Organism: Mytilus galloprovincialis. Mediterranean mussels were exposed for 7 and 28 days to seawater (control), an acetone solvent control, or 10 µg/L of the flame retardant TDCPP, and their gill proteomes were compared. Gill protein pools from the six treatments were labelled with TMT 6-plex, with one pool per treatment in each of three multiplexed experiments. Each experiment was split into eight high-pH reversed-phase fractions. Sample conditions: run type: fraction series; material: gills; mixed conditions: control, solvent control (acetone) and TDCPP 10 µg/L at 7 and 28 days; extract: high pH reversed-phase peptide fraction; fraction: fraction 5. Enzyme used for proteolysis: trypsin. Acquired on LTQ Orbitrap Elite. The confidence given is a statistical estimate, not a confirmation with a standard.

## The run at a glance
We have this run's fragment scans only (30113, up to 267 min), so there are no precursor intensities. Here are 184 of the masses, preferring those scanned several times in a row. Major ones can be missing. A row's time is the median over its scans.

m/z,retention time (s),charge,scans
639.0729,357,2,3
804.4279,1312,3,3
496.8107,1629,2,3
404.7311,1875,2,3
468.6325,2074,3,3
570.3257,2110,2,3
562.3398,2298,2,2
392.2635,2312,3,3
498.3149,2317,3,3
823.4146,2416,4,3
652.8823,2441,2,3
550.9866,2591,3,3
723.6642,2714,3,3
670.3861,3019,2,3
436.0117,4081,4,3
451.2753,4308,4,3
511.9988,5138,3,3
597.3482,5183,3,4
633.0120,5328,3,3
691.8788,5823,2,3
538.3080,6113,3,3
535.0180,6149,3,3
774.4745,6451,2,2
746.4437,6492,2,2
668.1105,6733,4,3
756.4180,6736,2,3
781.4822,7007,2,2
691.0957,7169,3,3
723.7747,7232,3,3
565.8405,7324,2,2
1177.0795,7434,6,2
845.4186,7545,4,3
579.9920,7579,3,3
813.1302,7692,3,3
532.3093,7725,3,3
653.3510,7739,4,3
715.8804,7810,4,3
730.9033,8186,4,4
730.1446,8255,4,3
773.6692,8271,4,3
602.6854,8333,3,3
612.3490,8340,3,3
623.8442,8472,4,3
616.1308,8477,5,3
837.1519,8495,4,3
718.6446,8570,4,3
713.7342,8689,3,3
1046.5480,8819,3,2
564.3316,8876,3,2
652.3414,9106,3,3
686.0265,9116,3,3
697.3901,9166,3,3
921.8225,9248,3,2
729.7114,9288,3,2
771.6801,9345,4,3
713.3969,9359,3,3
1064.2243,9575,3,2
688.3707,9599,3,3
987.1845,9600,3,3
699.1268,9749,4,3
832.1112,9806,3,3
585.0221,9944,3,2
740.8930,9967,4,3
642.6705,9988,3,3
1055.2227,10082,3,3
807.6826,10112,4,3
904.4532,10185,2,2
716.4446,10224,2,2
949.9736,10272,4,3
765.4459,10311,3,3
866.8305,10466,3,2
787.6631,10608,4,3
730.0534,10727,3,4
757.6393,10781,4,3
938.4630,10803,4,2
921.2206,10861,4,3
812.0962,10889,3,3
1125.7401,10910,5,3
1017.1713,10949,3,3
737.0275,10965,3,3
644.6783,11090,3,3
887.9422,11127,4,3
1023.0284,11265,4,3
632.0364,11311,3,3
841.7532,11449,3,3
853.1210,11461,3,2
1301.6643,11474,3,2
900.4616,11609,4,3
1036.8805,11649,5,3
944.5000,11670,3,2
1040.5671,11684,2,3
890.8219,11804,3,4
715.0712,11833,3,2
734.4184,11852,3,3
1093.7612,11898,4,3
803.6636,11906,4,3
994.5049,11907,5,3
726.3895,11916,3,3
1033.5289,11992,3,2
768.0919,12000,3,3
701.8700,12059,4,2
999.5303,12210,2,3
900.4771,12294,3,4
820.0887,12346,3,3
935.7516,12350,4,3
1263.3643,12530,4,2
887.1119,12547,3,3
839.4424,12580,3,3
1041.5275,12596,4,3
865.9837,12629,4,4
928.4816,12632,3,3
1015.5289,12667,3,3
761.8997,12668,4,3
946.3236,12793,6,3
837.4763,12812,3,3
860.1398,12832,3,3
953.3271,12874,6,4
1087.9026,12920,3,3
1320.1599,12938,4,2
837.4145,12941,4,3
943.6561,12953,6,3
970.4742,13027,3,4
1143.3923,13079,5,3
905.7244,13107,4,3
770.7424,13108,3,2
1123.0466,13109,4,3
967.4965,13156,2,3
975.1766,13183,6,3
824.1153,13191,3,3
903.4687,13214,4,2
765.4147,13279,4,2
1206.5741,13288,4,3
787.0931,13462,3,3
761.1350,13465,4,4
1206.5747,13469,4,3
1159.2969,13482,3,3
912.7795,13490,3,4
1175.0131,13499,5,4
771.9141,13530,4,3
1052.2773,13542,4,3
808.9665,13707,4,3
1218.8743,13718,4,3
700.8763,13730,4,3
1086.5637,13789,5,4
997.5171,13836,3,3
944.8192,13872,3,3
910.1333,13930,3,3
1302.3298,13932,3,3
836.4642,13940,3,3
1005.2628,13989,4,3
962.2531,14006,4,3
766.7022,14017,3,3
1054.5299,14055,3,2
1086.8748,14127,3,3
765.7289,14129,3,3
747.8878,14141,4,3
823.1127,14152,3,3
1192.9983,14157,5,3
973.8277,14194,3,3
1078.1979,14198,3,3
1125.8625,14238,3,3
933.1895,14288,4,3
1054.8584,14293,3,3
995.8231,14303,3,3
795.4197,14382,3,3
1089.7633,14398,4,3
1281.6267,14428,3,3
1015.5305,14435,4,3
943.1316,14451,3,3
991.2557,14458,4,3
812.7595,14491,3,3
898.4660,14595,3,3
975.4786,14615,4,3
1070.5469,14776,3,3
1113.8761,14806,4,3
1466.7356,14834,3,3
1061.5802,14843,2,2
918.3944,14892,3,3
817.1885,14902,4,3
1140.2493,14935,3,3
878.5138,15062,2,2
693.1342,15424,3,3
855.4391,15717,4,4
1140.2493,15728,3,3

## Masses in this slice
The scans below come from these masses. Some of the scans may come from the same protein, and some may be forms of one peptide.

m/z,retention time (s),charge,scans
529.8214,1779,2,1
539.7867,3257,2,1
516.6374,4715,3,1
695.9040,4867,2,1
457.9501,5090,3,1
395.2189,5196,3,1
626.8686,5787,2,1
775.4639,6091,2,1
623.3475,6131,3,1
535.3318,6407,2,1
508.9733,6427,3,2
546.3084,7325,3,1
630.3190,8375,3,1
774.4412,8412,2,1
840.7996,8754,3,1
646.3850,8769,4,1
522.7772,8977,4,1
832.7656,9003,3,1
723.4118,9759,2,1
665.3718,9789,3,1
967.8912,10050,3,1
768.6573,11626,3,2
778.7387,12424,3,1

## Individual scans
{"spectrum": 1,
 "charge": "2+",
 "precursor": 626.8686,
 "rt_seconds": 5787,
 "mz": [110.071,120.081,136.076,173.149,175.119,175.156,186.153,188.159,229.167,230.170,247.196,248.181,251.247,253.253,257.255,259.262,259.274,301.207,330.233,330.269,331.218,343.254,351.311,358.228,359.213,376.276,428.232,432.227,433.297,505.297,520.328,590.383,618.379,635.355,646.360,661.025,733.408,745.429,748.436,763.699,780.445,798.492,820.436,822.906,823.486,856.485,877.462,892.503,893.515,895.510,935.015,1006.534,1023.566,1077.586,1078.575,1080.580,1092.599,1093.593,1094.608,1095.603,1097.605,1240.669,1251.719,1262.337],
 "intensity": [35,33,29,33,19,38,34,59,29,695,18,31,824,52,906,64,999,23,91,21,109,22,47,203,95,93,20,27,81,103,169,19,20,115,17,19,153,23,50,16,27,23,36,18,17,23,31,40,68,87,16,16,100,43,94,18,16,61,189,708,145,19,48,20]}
Labelled peaks:
- 120.081: imm(F)
- 230.170: tag ion
- 330.233: a1
- 358.228: b1
- 376.276: y1
- 433.297: y2
- 505.297: b2
- 520.328: y3
- 590.383: a3
- 618.379: b3
- 635.355: y4
- 733.408: b4
- 748.436: y5
- 820.436: b5
- 877.462: b6
- 895.510: y6
Rank 1: (tmt)-QFLDSGK(tmt)
Confidence: 99%
Source protein: UTP--glucose-1-phosphate uridylyltransferase (MGAL_10B071031, A0A8B6ET33)

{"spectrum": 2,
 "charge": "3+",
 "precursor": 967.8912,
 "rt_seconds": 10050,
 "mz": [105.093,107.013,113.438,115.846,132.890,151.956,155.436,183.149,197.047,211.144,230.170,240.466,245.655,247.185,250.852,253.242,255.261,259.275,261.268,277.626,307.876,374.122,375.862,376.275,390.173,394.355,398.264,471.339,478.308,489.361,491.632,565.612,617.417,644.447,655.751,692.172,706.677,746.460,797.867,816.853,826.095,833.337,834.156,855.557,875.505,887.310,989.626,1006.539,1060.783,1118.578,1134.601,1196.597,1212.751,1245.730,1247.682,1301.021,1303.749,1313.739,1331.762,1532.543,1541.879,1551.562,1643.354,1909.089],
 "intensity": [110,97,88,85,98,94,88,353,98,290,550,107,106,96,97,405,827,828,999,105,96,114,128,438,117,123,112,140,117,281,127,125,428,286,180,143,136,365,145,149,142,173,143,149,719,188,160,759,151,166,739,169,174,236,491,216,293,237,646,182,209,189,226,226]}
Labelled peaks:
- 230.170: tag ion
- 376.275: y1
- 489.361: y2
- 617.417: y3
- 644.447: b2
- 746.460: y4
- 875.505: y5
- 1006.539: y6
- 1134.601: y7
- 1247.682: y8
- 1313.739: b9-H2O
- 1331.762: b9
- 1541.879: b11
Rank 1: (tmt)-GK(tmt)PSSIESSPIILQMEEQIK(tmt)
Confidence: 99%
Source protein: Superoxide dismutase, Cu-Zn family (MGAL_10B006249, A0A8B6H5V4)

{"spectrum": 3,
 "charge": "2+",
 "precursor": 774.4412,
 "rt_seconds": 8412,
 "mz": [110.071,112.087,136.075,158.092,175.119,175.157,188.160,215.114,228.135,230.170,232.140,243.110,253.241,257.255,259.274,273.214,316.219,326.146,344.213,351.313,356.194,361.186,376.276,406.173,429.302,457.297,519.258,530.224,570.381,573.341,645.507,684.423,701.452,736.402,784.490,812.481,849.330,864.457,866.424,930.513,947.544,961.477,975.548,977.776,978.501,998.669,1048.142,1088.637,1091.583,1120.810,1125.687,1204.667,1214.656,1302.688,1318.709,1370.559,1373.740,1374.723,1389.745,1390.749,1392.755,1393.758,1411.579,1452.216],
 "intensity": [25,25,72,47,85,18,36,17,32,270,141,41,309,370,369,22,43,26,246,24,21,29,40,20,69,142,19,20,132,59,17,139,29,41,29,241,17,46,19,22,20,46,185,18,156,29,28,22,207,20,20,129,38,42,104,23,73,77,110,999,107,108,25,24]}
Labelled peaks:
- 112.087: imm(R-NH3)
- 136.075: imm(Y)
- 158.092: y1-NH3
- 175.119: y1
- 215.114: y2-NH3
- 230.170: tag ion
- 232.140: y2
- 316.219: a1
- 344.213: b1
- 356.194: internal LNQ
- 361.186: y3
- 406.173: internal NQY
- 429.302: a2
- 457.297: b2
- 519.258: internal LNQY
- 570.381: b3
- 573.341: y5
- 684.423: b4
- 736.402: y6
- 784.490: a5
- 812.481: b5
- 864.457: y7
- 961.477: y8-NH3
- 975.548: b6
- 978.501: y8
- 1088.637: b7
- 1091.583: y9
- 1204.667: y10
Rank 1: (tmt)-NILNQYLVEGR
Confidence: 99%
Source protein: Translocon-associated protein subunit beta (MGAL_10B021019, A0A8B6E3A2)

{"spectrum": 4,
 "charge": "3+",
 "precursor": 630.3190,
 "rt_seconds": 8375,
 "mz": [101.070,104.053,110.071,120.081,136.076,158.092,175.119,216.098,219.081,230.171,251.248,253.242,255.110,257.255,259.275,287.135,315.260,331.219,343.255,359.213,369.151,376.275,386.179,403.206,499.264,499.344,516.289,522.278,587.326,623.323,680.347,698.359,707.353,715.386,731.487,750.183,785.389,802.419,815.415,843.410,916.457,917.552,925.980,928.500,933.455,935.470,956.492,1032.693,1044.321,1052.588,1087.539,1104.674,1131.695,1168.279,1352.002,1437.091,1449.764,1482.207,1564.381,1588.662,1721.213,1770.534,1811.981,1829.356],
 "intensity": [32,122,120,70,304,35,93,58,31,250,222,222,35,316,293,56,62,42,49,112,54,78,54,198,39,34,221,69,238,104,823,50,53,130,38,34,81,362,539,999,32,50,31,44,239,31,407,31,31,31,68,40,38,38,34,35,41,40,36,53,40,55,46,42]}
Labelled peaks:
- 101.070: imm(Q)
- 104.053: imm(M)
- 136.076: imm(Y)
- 158.092: y1-NH3
- 175.119: y1
- 216.098: internal SQ
- 219.081: internal MS
- 230.171: tag ion
- 287.135: internal SQA
- 331.219: a1
- 359.213: b1
- 386.179: y4-NH3
- 403.206: y4
- 499.264: y5-NH3
- 516.289: y5
- 522.278: b2
- 587.326: y6
- 623.323: b3
- 680.347: b4
- 698.359: y7-NH3
- 715.386: y7
- 785.389: y8-NH3
- 802.419: y8
- 815.415: a5
- 843.410: b5
- 928.500: a6
- 933.455: y9
- 956.492: b6
- 1087.539: b7
Rank 1: (tmt)-EYTGYLMSQAIGGNR
Confidence: 99%
Source protein: Short-chain collagen C4-like (MGAL_10B013661, A0A8B6FC70)

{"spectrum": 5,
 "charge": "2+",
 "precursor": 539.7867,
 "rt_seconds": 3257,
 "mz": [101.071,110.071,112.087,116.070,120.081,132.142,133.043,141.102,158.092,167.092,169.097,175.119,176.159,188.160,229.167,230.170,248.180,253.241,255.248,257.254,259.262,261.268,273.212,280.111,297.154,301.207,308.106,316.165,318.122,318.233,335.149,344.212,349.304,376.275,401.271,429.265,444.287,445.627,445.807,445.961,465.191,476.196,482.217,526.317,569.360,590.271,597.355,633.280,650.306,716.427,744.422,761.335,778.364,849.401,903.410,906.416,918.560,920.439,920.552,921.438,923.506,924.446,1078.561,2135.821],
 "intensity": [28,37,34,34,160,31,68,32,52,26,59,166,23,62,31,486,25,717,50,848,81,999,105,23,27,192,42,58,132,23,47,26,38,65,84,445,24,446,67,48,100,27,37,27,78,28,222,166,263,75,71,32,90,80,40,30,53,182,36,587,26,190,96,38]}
Labelled peaks:
- 101.071: imm(Q)
- 112.087: imm(R-NH3)
- 120.081: imm(F)
- 133.043: imm(C(cam))
- 158.092: y1-NH3
- 175.119: y1
- 230.170: tag ion
- 273.212: a1
- 297.154: internal QPA
- 301.207: b1
- 316.165: internal PAF
- 318.122: y2-NH3
- 335.149: y2
- 401.271: a2
- 429.265: b2
- 465.191: y3-NH3
- 476.196: internal PAFC(cam)
- 482.217: y3
- 526.317: b3
- 569.360: a4
- 597.355: b4
- 633.280: y5-NH3
- 650.306: y5
- 716.427: a5
- 744.422: b5
- 761.335: y6-NH3
- 778.364: y6
- 1078.561: precursor
Rank 1: (tmt)-AQPAFC(cam)R
Confidence: 99%
Source protein: a variant or close relative of Xaa-Pro dipeptidase (MGAL_10B004955, A0A8B6DYG6)

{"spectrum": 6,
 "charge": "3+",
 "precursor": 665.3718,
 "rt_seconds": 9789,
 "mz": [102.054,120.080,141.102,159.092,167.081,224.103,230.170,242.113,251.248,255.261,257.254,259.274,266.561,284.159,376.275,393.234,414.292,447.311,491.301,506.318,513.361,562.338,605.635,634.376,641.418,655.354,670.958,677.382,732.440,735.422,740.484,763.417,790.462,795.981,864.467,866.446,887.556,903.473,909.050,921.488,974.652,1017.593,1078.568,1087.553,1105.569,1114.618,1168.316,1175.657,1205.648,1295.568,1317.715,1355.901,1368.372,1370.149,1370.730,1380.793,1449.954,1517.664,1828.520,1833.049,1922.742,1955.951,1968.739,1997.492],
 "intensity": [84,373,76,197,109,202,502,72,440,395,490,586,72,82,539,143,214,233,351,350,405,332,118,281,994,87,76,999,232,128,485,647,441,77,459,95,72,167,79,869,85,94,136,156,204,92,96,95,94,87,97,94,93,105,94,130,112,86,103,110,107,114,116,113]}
Labelled peaks:
- 102.054: imm(E)
- 159.092: imm(W)
- 224.103: internal GPS-H2O
- 230.170: tag ion
- 242.113: internal GPS
- 284.159: internal PSV
- 376.275: y1
- 393.234: b1
- 491.301: y2
- 506.318: b2
- 634.376: b3
- 677.382: y3
- 735.422: a4
- 763.417: b4
- 790.462: y4
- 864.467: b5
- 903.473: b6-H2O
- 921.488: b6
- 1087.553: b8-H2O
- 1105.569: b8
- 1317.715: b10
Rank 1: (tmt)-YLQETGPSVLWDK(tmt)
Confidence: 99%
Source protein: UTP--glucose-1-phosphate uridylyltransferase (MGAL_10B071031, A0A8B6ET33)

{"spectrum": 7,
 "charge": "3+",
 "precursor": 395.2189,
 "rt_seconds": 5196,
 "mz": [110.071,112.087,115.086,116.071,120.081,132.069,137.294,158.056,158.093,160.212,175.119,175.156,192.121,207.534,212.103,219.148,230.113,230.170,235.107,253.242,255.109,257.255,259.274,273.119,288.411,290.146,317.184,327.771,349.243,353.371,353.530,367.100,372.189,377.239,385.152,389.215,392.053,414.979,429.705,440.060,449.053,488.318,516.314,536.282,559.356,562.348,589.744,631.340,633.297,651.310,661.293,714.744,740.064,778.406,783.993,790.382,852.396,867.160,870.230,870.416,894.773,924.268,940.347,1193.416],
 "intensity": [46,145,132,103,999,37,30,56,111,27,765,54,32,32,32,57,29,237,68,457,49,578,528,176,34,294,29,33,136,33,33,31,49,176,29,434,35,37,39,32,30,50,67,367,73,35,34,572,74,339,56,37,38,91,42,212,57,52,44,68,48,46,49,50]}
Labelled peaks:
- 112.087: imm(R-NH3)
- 120.081: imm(F)
- 158.093: y1-NH3
- 175.119: y1
- 230.170: tag ion
- 273.119: y2-NH3
- 290.146: y2
- 349.243: a1
- 372.189: y3-NH3
- 377.239: b1
- 389.215: y3
- 516.314: b2-NH3
- 536.282: y4
- 631.340: b3-NH3
- 633.297: y5-H2O
- 651.310: y5
- 778.406: b4-NH3
- 790.382: y6-NH3
Rank 1: (tmt)-FRDFVDR
Confidence: 99%
Source protein: Myosin VII (MGAL_10B076755, A0A8B6H951)

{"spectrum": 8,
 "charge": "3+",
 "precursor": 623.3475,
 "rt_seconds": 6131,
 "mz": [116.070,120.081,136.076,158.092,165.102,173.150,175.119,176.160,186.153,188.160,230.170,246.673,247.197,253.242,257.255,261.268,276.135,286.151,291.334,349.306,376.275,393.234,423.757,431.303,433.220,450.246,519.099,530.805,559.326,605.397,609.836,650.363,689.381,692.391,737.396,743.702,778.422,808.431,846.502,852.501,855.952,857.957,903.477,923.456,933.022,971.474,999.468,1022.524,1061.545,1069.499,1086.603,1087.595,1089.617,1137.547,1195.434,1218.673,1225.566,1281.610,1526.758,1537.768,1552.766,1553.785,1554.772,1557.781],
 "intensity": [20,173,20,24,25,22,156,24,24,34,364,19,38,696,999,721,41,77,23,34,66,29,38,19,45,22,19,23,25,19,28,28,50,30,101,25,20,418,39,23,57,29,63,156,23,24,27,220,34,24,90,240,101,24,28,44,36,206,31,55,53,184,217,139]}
Labelled peaks:
- 120.081: imm(F)
- 158.092: y1-NH3
- 175.119: y1
- 230.170: tag ion
- 286.151: y2-NH3
- 423.757: b4(2+)
- 433.220: y3-NH3
- 450.246: y3
- 530.805: b6(2+)
- 609.836: b8(2+)
- 650.363: y5
- 737.396: y6
- 808.431: y7
- 846.502: b4
- 923.456: y8
- 1022.524: y9
- 1137.547: y10
- 1218.673: b8
- 1281.610: y12
Rank 1: (tmt)-K(tmt)GSDVDASSLFQR
Confidence: 99%
Source protein: Caspase 3/7-2 (F2XEX0)

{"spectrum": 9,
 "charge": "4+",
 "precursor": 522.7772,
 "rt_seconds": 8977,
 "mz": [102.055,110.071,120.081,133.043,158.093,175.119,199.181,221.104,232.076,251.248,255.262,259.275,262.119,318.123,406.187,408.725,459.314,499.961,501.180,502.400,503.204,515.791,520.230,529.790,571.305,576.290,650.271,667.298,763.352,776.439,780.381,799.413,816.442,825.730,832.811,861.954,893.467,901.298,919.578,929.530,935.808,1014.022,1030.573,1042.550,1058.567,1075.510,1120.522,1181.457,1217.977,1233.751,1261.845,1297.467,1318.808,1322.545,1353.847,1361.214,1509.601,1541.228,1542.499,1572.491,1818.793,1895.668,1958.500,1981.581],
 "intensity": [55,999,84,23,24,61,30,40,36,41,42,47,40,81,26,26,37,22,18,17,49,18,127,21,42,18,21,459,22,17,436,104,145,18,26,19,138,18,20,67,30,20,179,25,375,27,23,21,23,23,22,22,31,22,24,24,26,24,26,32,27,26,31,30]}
Labelled peaks:
- 102.055: imm(E)
- 110.071: imm(H)
- 120.081: imm(F)
- 133.043: imm(C(cam))
- 158.093: y1-NH3
- 175.119: y1
- 232.076: internal AC(cam)
- 262.119: internal FN
- 318.123: y2-NH3
- 406.187: y3
- 408.725: b5(2+)
- 503.204: y4-NH3
- 520.230: y4
- 529.790: b7(2+)
- 571.305: b3-NH3
- 650.271: y5-NH3
- 667.298: y5
- 763.352: y6-NH3
- 780.381: y6
- 799.413: b5-NH3
- 816.442: b5
- 893.467: y7
- 929.530: b6
- 1030.573: a7
- 1058.567: b7
Rank 1: (tmt)-RSDLDLEHLLFNAC(cam)R
Confidence: 99%
Source protein: Uncharacterized protein (AM593_01734, A0A3L5TVL3)

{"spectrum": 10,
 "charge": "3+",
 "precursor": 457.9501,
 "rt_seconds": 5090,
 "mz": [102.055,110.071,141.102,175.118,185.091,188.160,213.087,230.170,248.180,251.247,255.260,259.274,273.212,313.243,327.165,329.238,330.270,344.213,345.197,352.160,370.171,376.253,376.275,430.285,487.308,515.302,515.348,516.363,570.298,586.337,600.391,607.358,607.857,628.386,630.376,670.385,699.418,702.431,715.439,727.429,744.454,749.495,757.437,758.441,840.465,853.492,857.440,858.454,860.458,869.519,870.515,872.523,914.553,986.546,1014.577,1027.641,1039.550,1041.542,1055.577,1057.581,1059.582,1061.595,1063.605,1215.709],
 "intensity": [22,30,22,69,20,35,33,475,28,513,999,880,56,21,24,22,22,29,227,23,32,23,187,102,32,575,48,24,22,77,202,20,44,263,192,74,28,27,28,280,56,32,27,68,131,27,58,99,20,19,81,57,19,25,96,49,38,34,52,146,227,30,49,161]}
Labelled peaks:
- 230.170: tag ion
- 345.197: b1
- 376.275: y1
- 430.285: a2
- 487.308: a3
- 515.302: b3
- 515.348: y2-NH3
- 600.391: a4
- 628.386: b4
- 630.376: y3-NH3
- 727.429: y4-NH3
- 744.454: y4
- 840.465: b6
- 914.553: y6
- 1027.641: y7
Rank 1: (tmt)-DLGLPDRK(tmt)
Confidence: 99%
Source protein: Caspase 3/7-2 (F2XEX0)

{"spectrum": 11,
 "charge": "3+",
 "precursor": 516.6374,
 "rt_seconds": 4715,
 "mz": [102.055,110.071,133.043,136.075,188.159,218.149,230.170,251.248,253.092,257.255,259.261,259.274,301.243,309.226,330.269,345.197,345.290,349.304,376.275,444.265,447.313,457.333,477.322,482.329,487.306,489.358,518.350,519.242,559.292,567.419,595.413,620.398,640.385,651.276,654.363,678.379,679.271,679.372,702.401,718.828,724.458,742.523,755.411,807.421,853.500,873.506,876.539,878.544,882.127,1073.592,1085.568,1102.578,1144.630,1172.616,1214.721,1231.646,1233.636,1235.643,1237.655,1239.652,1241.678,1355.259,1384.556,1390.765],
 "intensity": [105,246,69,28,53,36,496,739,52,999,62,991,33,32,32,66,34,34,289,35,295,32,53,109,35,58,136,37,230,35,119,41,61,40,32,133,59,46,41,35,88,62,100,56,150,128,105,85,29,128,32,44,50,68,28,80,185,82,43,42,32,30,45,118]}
Labelled peaks:
- 102.055: imm(E)
- 133.043: imm(C(cam))
- 230.170: tag ion
- 376.275: y1
- 447.313: y2
- 482.329: b2-NH3
- 518.350: y3
- 595.413: b3-NH3
- 678.379: y4
- 724.458: b4-NH3
- 807.421: y5
- 853.500: b5-NH3
- 1144.630: a8
- 1172.616: b8
Rank 1: (tmt)-LRIEEC(cam)AAK(tmt)
Confidence: 99%
Source protein: methylmalonyl-CoA mutase (MGAL_10B076692, A0A8B6HIH7)

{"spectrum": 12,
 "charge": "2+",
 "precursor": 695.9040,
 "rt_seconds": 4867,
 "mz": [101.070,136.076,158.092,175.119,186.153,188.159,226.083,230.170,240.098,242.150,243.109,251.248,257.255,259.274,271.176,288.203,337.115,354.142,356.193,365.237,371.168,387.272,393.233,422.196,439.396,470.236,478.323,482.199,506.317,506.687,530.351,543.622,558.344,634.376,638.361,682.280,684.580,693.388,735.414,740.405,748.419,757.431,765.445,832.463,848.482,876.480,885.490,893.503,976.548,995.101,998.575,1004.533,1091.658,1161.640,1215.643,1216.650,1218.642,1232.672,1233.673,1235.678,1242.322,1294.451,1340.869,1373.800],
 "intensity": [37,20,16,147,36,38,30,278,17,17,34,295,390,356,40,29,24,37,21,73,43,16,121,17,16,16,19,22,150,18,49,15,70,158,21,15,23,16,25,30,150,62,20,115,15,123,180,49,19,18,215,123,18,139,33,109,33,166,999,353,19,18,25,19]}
Labelled peaks:
- 101.070: imm(Q)
- 136.076: imm(Y)
- 158.092: y1-NH3
- 175.119: y1
- 230.170: tag ion
- 271.176: y2-NH3
- 288.203: y2
- 356.193: internal IQN
- 365.237: a1
- 371.168: internal QNQ
- 387.272: y3
- 393.233: b1
- 470.236: internal NQQV
- 478.323: a2
- 506.317: b2
- 634.376: b3
- 740.405: y6-NH3
- 748.419: b4
- 757.431: y6
- 848.482: a5
- 876.480: b5
- 885.490: y7
- 998.575: y8
- 1004.533: b6
Rank 1: (tmt)-YIQNQQVIR
Confidence: 99%
Source protein: Uncharacterized protein (MGAL_10B016697, A0A8B6FPE6)

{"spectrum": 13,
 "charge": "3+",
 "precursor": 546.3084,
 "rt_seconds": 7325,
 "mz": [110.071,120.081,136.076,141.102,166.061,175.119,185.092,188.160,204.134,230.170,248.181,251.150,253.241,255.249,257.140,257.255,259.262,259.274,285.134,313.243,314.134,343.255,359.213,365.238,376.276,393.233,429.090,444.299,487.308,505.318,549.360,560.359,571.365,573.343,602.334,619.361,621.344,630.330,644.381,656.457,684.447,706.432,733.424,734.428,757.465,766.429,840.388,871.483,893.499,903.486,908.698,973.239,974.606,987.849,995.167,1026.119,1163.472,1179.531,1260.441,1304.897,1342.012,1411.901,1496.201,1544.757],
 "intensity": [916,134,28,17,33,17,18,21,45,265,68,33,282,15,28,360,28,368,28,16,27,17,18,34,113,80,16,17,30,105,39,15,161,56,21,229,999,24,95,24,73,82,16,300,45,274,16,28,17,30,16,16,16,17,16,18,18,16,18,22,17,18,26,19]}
Labelled peaks:
- 110.071: imm(H)
- 120.081: imm(F)
- 136.076: imm(Y)
- 230.170: tag ion
- 251.150: internal IH
- 257.140: internal HF-CO
- 285.134: internal HF
- 365.238: a1
- 376.276: y1
- 393.233: b1
- 487.308: y2-H2O
- 505.318: y2
- 602.334: y3-NH3
- 619.361: y3
- 621.344: b3
- 706.432: a4
- 734.428: b4
- 766.429: y4
- 871.483: b5
- 903.486: y5
Rank 1: (tmt)-YIDIHFNEK(tmt)
Confidence: 99%
Source protein: Myosin VII (MGAL_10B076755, A0A8B6H951)

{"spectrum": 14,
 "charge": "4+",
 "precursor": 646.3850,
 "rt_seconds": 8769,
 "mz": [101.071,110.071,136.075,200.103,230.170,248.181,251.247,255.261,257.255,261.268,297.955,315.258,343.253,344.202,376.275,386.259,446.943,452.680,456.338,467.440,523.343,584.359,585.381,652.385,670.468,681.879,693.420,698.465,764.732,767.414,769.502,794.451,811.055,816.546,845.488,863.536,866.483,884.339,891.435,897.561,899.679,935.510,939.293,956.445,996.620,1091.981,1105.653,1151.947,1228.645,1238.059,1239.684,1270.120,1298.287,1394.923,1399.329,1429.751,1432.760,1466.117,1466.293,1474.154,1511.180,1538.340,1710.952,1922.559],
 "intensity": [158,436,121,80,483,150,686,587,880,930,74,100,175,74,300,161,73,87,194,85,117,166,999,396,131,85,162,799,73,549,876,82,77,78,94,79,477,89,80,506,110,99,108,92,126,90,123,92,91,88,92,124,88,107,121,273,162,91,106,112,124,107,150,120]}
Labelled peaks:
- 101.071: imm(Q)
- 110.071: imm(H)
- 200.103: internal AQ
- 230.170: tag ion
- 315.258: a1
- 343.253: b1
- 376.275: y1
- 456.338: b2
- 523.343: y2
- 584.359: internal PK(tmt)E
- 585.381: b3
- 652.385: y3
- 670.468: a4
- 698.465: b4
- 767.414: y4
- 769.502: b5
- 866.483: y5
- 897.561: b6
- 935.510: internal PK(tmt)EHVD
- 996.620: b7
Rank 1: (tmt)-LLEIAQVPK(tmt)EHVDEFK(tmt)
Confidence: 99%
Source protein: UTP--glucose-1-phosphate uridylyltransferase (MGAL_10B071031, A0A8B6ET33)

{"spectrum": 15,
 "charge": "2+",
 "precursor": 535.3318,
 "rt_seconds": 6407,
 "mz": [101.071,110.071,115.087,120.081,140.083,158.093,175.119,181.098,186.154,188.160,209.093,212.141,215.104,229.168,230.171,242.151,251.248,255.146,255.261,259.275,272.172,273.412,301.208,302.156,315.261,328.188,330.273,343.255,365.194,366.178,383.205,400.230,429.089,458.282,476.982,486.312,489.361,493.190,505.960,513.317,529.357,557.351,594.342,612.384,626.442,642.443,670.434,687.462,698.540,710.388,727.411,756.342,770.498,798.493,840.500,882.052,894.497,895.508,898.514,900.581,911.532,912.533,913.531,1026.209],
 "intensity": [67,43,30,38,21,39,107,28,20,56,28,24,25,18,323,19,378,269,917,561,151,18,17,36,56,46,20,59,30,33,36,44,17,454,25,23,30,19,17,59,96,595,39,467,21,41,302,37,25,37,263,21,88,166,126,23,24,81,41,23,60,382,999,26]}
Labelled peaks:
- 101.071: imm(Q)
- 158.093: y1-NH3
- 175.119: y1
- 230.171: tag ion
- 255.146: y2-NH3
- 272.172: y2
- 315.261: a1
- 328.188: internal DVL
- 343.255: b1
- 383.205: y3-NH3
- 400.230: y3
- 458.282: b2
- 513.317: y4
- 529.357: a3
- 557.351: b3
- 612.384: y5
- 642.443: a4
- 670.434: b4
- 710.388: y6-NH3
- 727.411: y6
- 770.498: a5
- 798.493: b5
Rank 1: (tmt)-IDVLQPR
Confidence: 90%
Source protein: Short-chain collagen C4-like (MGAL_10B013661, A0A8B6FC70)

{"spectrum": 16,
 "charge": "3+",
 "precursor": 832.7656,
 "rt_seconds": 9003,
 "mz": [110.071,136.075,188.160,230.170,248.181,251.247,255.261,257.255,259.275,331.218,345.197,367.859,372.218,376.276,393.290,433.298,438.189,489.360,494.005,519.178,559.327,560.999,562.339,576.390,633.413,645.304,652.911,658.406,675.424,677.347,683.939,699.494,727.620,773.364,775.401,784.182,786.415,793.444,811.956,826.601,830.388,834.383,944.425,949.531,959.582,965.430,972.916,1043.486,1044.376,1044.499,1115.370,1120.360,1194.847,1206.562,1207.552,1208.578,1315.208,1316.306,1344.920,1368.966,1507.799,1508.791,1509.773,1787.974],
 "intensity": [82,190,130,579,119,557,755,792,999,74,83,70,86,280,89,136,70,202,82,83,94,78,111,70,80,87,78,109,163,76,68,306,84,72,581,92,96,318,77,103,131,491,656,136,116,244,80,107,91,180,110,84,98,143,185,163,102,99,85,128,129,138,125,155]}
Labelled peaks:
- 136.075: imm(Y)
- 230.170: tag ion
- 376.276: y1
- 489.360: y2
- 576.390: y3
- 633.413: y4
- 645.304: b4
- 773.364: b5
- 793.444: y5
- 830.388: b6
- 944.425: b7
- 949.531: y7
- 1043.486: b8
- 1206.562: b9
Rank 1: (tmt)-ADNDQGNVYLVEGVC(cam)GSLK(tmt)
Confidence: 98%
Source protein: Short-chain collagen C4-like (MGAL_10B013661, A0A8B6FC70)

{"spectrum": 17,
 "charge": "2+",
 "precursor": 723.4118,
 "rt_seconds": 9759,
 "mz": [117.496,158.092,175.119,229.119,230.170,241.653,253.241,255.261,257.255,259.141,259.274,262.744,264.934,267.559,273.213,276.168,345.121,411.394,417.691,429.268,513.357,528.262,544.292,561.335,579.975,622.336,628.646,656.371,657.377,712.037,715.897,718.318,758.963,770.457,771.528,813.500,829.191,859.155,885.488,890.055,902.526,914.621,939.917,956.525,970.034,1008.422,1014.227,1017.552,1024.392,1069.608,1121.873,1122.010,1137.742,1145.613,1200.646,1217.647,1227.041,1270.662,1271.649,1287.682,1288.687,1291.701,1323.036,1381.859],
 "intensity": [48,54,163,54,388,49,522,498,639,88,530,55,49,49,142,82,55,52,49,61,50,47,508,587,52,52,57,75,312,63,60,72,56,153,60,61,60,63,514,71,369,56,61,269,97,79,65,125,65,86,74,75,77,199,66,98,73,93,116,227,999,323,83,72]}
Labelled peaks:
- 158.092: y1-NH3
- 175.119: y1
- 230.170: tag ion
- 259.141: y2-NH3
- 273.213: a1
- 276.168: y2
- 429.268: b2
- 544.292: b3
- 561.335: y5
- 657.377: b4
- 770.457: b5
- 885.488: b6
- 902.526: y8
- 956.525: b7
- 1017.552: y9
- 1069.608: b8
- 1145.613: y10
Rank 1: (tmt)-AQDLIDALTTR
Confidence: 99%
Source protein: Myosin VII (MGAL_10B076755, A0A8B6H951)

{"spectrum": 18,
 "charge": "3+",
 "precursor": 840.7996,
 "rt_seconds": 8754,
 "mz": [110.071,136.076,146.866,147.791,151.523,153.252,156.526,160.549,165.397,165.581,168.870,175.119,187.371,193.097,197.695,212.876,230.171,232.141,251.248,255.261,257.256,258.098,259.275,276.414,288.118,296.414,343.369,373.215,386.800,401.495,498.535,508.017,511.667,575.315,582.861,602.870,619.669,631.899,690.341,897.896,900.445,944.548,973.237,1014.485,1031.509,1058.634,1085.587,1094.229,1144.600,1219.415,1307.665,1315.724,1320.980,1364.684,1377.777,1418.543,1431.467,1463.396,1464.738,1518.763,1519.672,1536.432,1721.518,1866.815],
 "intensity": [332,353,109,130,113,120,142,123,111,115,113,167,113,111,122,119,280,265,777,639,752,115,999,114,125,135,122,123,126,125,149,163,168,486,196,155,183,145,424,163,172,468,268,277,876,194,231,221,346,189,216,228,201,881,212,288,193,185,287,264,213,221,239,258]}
Labelled peaks:
- 136.076: imm(Y)
- 175.119: y1
- 230.171: tag ion
- 232.141: y2
- 288.118: internal TEG
- 575.315: y5
- 690.341: y6
- 900.445: y8-NH3
- 944.548: b5
- 1014.485: y9-NH3
- 1031.509: y9
- 1144.600: y10
- 1307.665: y11
- 1364.684: y12
Rank 1: (tmt)-K(tmt)GEGNLVGYINNIDLTEGR
Confidence: 99%
Source protein: Hemicentin (MGAL_10B049538, A0A8B6E448)

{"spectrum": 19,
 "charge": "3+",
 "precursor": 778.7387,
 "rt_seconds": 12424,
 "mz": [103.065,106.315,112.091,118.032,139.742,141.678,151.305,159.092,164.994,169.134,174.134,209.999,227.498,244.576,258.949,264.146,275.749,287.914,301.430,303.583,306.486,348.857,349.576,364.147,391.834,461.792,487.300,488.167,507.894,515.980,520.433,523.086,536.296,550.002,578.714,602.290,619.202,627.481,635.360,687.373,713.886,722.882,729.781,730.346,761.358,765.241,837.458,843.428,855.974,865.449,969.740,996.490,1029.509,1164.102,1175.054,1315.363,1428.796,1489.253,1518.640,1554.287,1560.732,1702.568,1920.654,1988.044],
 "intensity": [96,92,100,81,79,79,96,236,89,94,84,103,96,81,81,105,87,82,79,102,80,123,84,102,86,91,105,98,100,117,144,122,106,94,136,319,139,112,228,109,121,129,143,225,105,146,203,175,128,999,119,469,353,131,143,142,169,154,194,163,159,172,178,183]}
Labelled peaks:
- 159.092: imm(W)
- 602.290: y5
- 635.360: b3
- 730.346: y6
- 837.458: a5
- 843.428: y7
- 865.449: b5
- 996.490: b6
- 1029.509: y8
Rank 1: (tmt)-ELYTEMPVLWLQPESNR
Confidence: 90%
Source protein: Uncharacterized protein (MGAL_10B083861, A0A8B6GFG3)

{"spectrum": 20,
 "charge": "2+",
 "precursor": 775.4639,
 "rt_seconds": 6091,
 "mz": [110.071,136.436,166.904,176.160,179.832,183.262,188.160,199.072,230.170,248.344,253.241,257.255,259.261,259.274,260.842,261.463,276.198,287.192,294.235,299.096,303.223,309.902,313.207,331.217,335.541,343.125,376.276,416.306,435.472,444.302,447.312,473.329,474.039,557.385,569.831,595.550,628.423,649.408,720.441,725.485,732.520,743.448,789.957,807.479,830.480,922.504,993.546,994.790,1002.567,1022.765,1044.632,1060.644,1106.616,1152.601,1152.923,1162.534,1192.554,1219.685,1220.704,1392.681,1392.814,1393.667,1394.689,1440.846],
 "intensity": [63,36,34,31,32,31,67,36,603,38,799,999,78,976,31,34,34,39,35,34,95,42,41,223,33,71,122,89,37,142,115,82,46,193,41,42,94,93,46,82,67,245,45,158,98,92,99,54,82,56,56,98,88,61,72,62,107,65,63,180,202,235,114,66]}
Labelled peaks:
- 230.170: tag ion
- 303.223: a1
- 331.217: b1
- 376.276: y1
- 416.306: a2
- 444.302: b2
- 447.312: y2
- 557.385: b3
- 628.423: b4
- 649.408: y4
- 720.441: y5
- 743.448: b5
- 807.479: y6
- 830.480: b6
- 922.504: y7
- 993.546: y8
- 1002.567: b8
- 1106.616: y9
Rank 1: (tmt)-TLLADSATTAK(tmt)
Confidence: 99%
Source protein: Myosin VII (MGAL_10B076755, A0A8B6H951)

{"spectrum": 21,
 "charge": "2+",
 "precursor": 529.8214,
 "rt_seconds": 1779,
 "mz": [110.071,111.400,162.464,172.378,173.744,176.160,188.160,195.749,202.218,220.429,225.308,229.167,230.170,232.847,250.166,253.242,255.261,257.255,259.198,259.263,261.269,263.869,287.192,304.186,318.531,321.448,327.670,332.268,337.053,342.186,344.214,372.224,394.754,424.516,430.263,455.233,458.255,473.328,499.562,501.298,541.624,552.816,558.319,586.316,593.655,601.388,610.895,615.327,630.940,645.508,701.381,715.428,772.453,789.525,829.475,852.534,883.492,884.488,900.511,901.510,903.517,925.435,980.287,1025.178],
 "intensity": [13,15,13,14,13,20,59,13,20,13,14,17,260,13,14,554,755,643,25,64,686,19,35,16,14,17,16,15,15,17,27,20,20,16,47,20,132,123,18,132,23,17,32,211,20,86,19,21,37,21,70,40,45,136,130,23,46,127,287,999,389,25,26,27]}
Labelled peaks:
- 230.170: tag ion
- 259.198: a1
- 287.192: b1
- 344.214: b2
- 430.263: a3
- 458.255: b3
- 473.328: y2
- 558.319: a5
- 586.316: b5
- 601.388: y4
- 715.428: y5
- 772.453: y6
Rank 1: (tmt)-GGNAGPK(tmt)
Confidence: 90%
Source protein: Superoxide dismutase, Cu-Zn family (MGAL_10B006249, A0A8B6H5V4)

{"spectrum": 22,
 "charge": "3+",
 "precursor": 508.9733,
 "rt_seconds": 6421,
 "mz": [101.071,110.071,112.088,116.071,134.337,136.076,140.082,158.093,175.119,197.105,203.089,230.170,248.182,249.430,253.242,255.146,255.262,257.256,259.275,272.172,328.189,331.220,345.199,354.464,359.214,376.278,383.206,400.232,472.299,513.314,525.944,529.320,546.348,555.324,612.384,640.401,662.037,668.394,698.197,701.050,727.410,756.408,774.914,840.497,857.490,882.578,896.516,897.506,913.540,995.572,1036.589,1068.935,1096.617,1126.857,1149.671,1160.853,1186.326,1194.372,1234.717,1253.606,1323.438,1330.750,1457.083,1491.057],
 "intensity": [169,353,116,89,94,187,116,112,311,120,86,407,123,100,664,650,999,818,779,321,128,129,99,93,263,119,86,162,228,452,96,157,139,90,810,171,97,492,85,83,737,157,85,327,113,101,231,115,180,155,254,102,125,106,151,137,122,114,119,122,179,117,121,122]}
Compared with scan 15, the neutral mass is about 455.25 Da heavier. The peaks in common include that scan's y1, y2, y3, y4, y5 and y6. Moved by the same mass: scan 15's b2 to 913.540 (b6 here).
Labelled peaks:
- 101.071: imm(Q)
- 112.088: imm(R-NH3)
- 158.093: y1-NH3
- 175.119: y1
- 230.170: tag ion
- 255.146: y2-NH3
- 272.172: y2
- 328.189: internal IDV
- 331.220: a1
- 359.214: b1
- 383.206: y3-NH3
- 400.232: y3
- 472.299: b2
- 513.314: y4
- 529.320: b3
- 612.384: y5
- 668.394: b4-NH3
- 727.410: y6
- 840.497: y7
- 913.540: b6
- 995.572: b7-NH3
- 1036.589: y9-NH3
- 1149.671: y10-NH3
Rank 1: (tmt)-EIGRIDVLQPR
Confidence: 99%
Source protein: Short-chain collagen C4-like (MGAL_10B013661, A0A8B6FC70)

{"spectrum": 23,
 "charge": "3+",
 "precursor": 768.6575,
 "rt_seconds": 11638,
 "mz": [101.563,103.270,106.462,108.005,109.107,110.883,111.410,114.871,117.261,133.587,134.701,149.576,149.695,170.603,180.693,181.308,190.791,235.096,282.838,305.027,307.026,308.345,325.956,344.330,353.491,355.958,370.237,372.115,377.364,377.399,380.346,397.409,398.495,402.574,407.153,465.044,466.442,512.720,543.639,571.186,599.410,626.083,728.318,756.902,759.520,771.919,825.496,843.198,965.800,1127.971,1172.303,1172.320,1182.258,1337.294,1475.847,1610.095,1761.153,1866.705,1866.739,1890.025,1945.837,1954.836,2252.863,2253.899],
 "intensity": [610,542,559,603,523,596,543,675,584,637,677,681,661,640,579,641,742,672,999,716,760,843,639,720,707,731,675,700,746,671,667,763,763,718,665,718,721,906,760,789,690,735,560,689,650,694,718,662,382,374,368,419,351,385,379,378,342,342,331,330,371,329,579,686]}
Labelled peaks: no ion series assigned
Rank 1: not identified

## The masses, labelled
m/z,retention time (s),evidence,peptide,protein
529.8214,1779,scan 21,(tmt)-GGNAGPK(tmt),"Superoxide dismutase, Cu-Zn family (A0A8B6H5V4)"
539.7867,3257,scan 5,(tmt)-AQPAFC(cam)R,a variant or close relative of Xaa-Pro dipeptidase (A0A8B6DYG6)
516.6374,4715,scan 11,(tmt)-LRIEEC(cam)AAK(tmt),methylmalonyl-CoA mutase (A0A8B6HIH7)
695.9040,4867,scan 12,(tmt)-YIQNQQVIR,Uncharacterized protein (A0A8B6FPE6)
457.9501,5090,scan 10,(tmt)-DLGLPDRK(tmt),Caspase 3/7-2 (F2XEX0)
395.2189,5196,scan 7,(tmt)-FRDFVDR,Myosin VII (A0A8B6H951)
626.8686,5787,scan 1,(tmt)-QFLDSGK(tmt),UTP--glucose-1-phosphate uridylyltransferase (A0A8B6ET33)
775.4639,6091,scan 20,(tmt)-TLLADSATTAK(tmt),Myosin VII (A0A8B6H951)
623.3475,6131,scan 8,(tmt)-K(tmt)GSDVDASSLFQR,Caspase 3/7-2 (F2XEX0)
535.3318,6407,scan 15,(tmt)-IDVLQPR,Short-chain collagen C4-like (A0A8B6FC70)
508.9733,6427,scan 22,(tmt)-EIGRIDVLQPR,Short-chain collagen C4-like (A0A8B6FC70)
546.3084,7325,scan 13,(tmt)-YIDIHFNEK(tmt),Myosin VII (A0A8B6H951)
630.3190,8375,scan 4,(tmt)-EYTGYLMSQAIGGNR,Short-chain collagen C4-like (A0A8B6FC70)
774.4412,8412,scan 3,(tmt)-NILNQYLVEGR,Translocon-associated protein subunit beta (A0A8B6E3A2)
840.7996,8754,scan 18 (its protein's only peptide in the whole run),(tmt)-K(tmt)GEGNLVGYINNIDLTEGR,Hemicentin (A0A8B6E448) (rests on one peptide)
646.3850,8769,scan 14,(tmt)-LLEIAQVPK(tmt)EHVDEFK(tmt),UTP--glucose-1-phosphate uridylyltransferase (A0A8B6ET33)
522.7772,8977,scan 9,(tmt)-RSDLDLEHLLFNAC(cam)R,Uncharacterized protein (A0A3L5TVL3)
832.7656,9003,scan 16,(tmt)-ADNDQGNVYLVEGVC(cam)GSLK(tmt),Short-chain collagen C4-like (A0A8B6FC70)
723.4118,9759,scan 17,(tmt)-AQDLIDALTTR,Myosin VII (A0A8B6H951)
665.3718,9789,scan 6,(tmt)-YLQETGPSVLWDK(tmt),UTP--glucose-1-phosphate uridylyltransferase (A0A8B6ET33)
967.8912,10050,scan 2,(tmt)-GK(tmt)PSSIESSPIILQMEEQIK(tmt),"Superoxide dismutase, Cu-Zn family (A0A8B6H5V4)"
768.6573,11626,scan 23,not assigned,-
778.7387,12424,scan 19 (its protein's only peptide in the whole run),(tmt)-ELYTEMPVLWLQPESNR,Uncharacterized protein (A0A8B6GFG3) (rests on one peptide)

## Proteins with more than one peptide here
- Scans 1, 6 and 14: 3 peptides of UTP--glucose-1-phosphate uridylyltransferase (MGAL_10B071031, A0A8B6ET33). These scans cover residues 80-92, 250-256 and 314-329 of its 518 residues.
- Scans 2 and 21: 2 peptides of Superoxide dismutase, Cu-Zn family (MGAL_10B006249, A0A8B6H5V4). These scans cover residues 37-56 and 292-298 of its 423 residues.
- Scans 4, 15, 16 and 22: 4 peptides of Short-chain collagen C4-like (MGAL_10B013661, A0A8B6FC70). These scans cover residues 32-42, 180-194 and 214-232 of its 249 residues.
- Scans 7, 13, 17 and 20: 4 peptides of Myosin VII (MGAL_10B076755, A0A8B6H951). These scans cover residues 222-230, 369-379, 683-689 and 1279-1289 of its 2182 residues.
- Scans 8 and 10: 2 peptides of Caspase 3/7-2 (F2XEX0). These scans cover residues 77-96 of its 313 residues.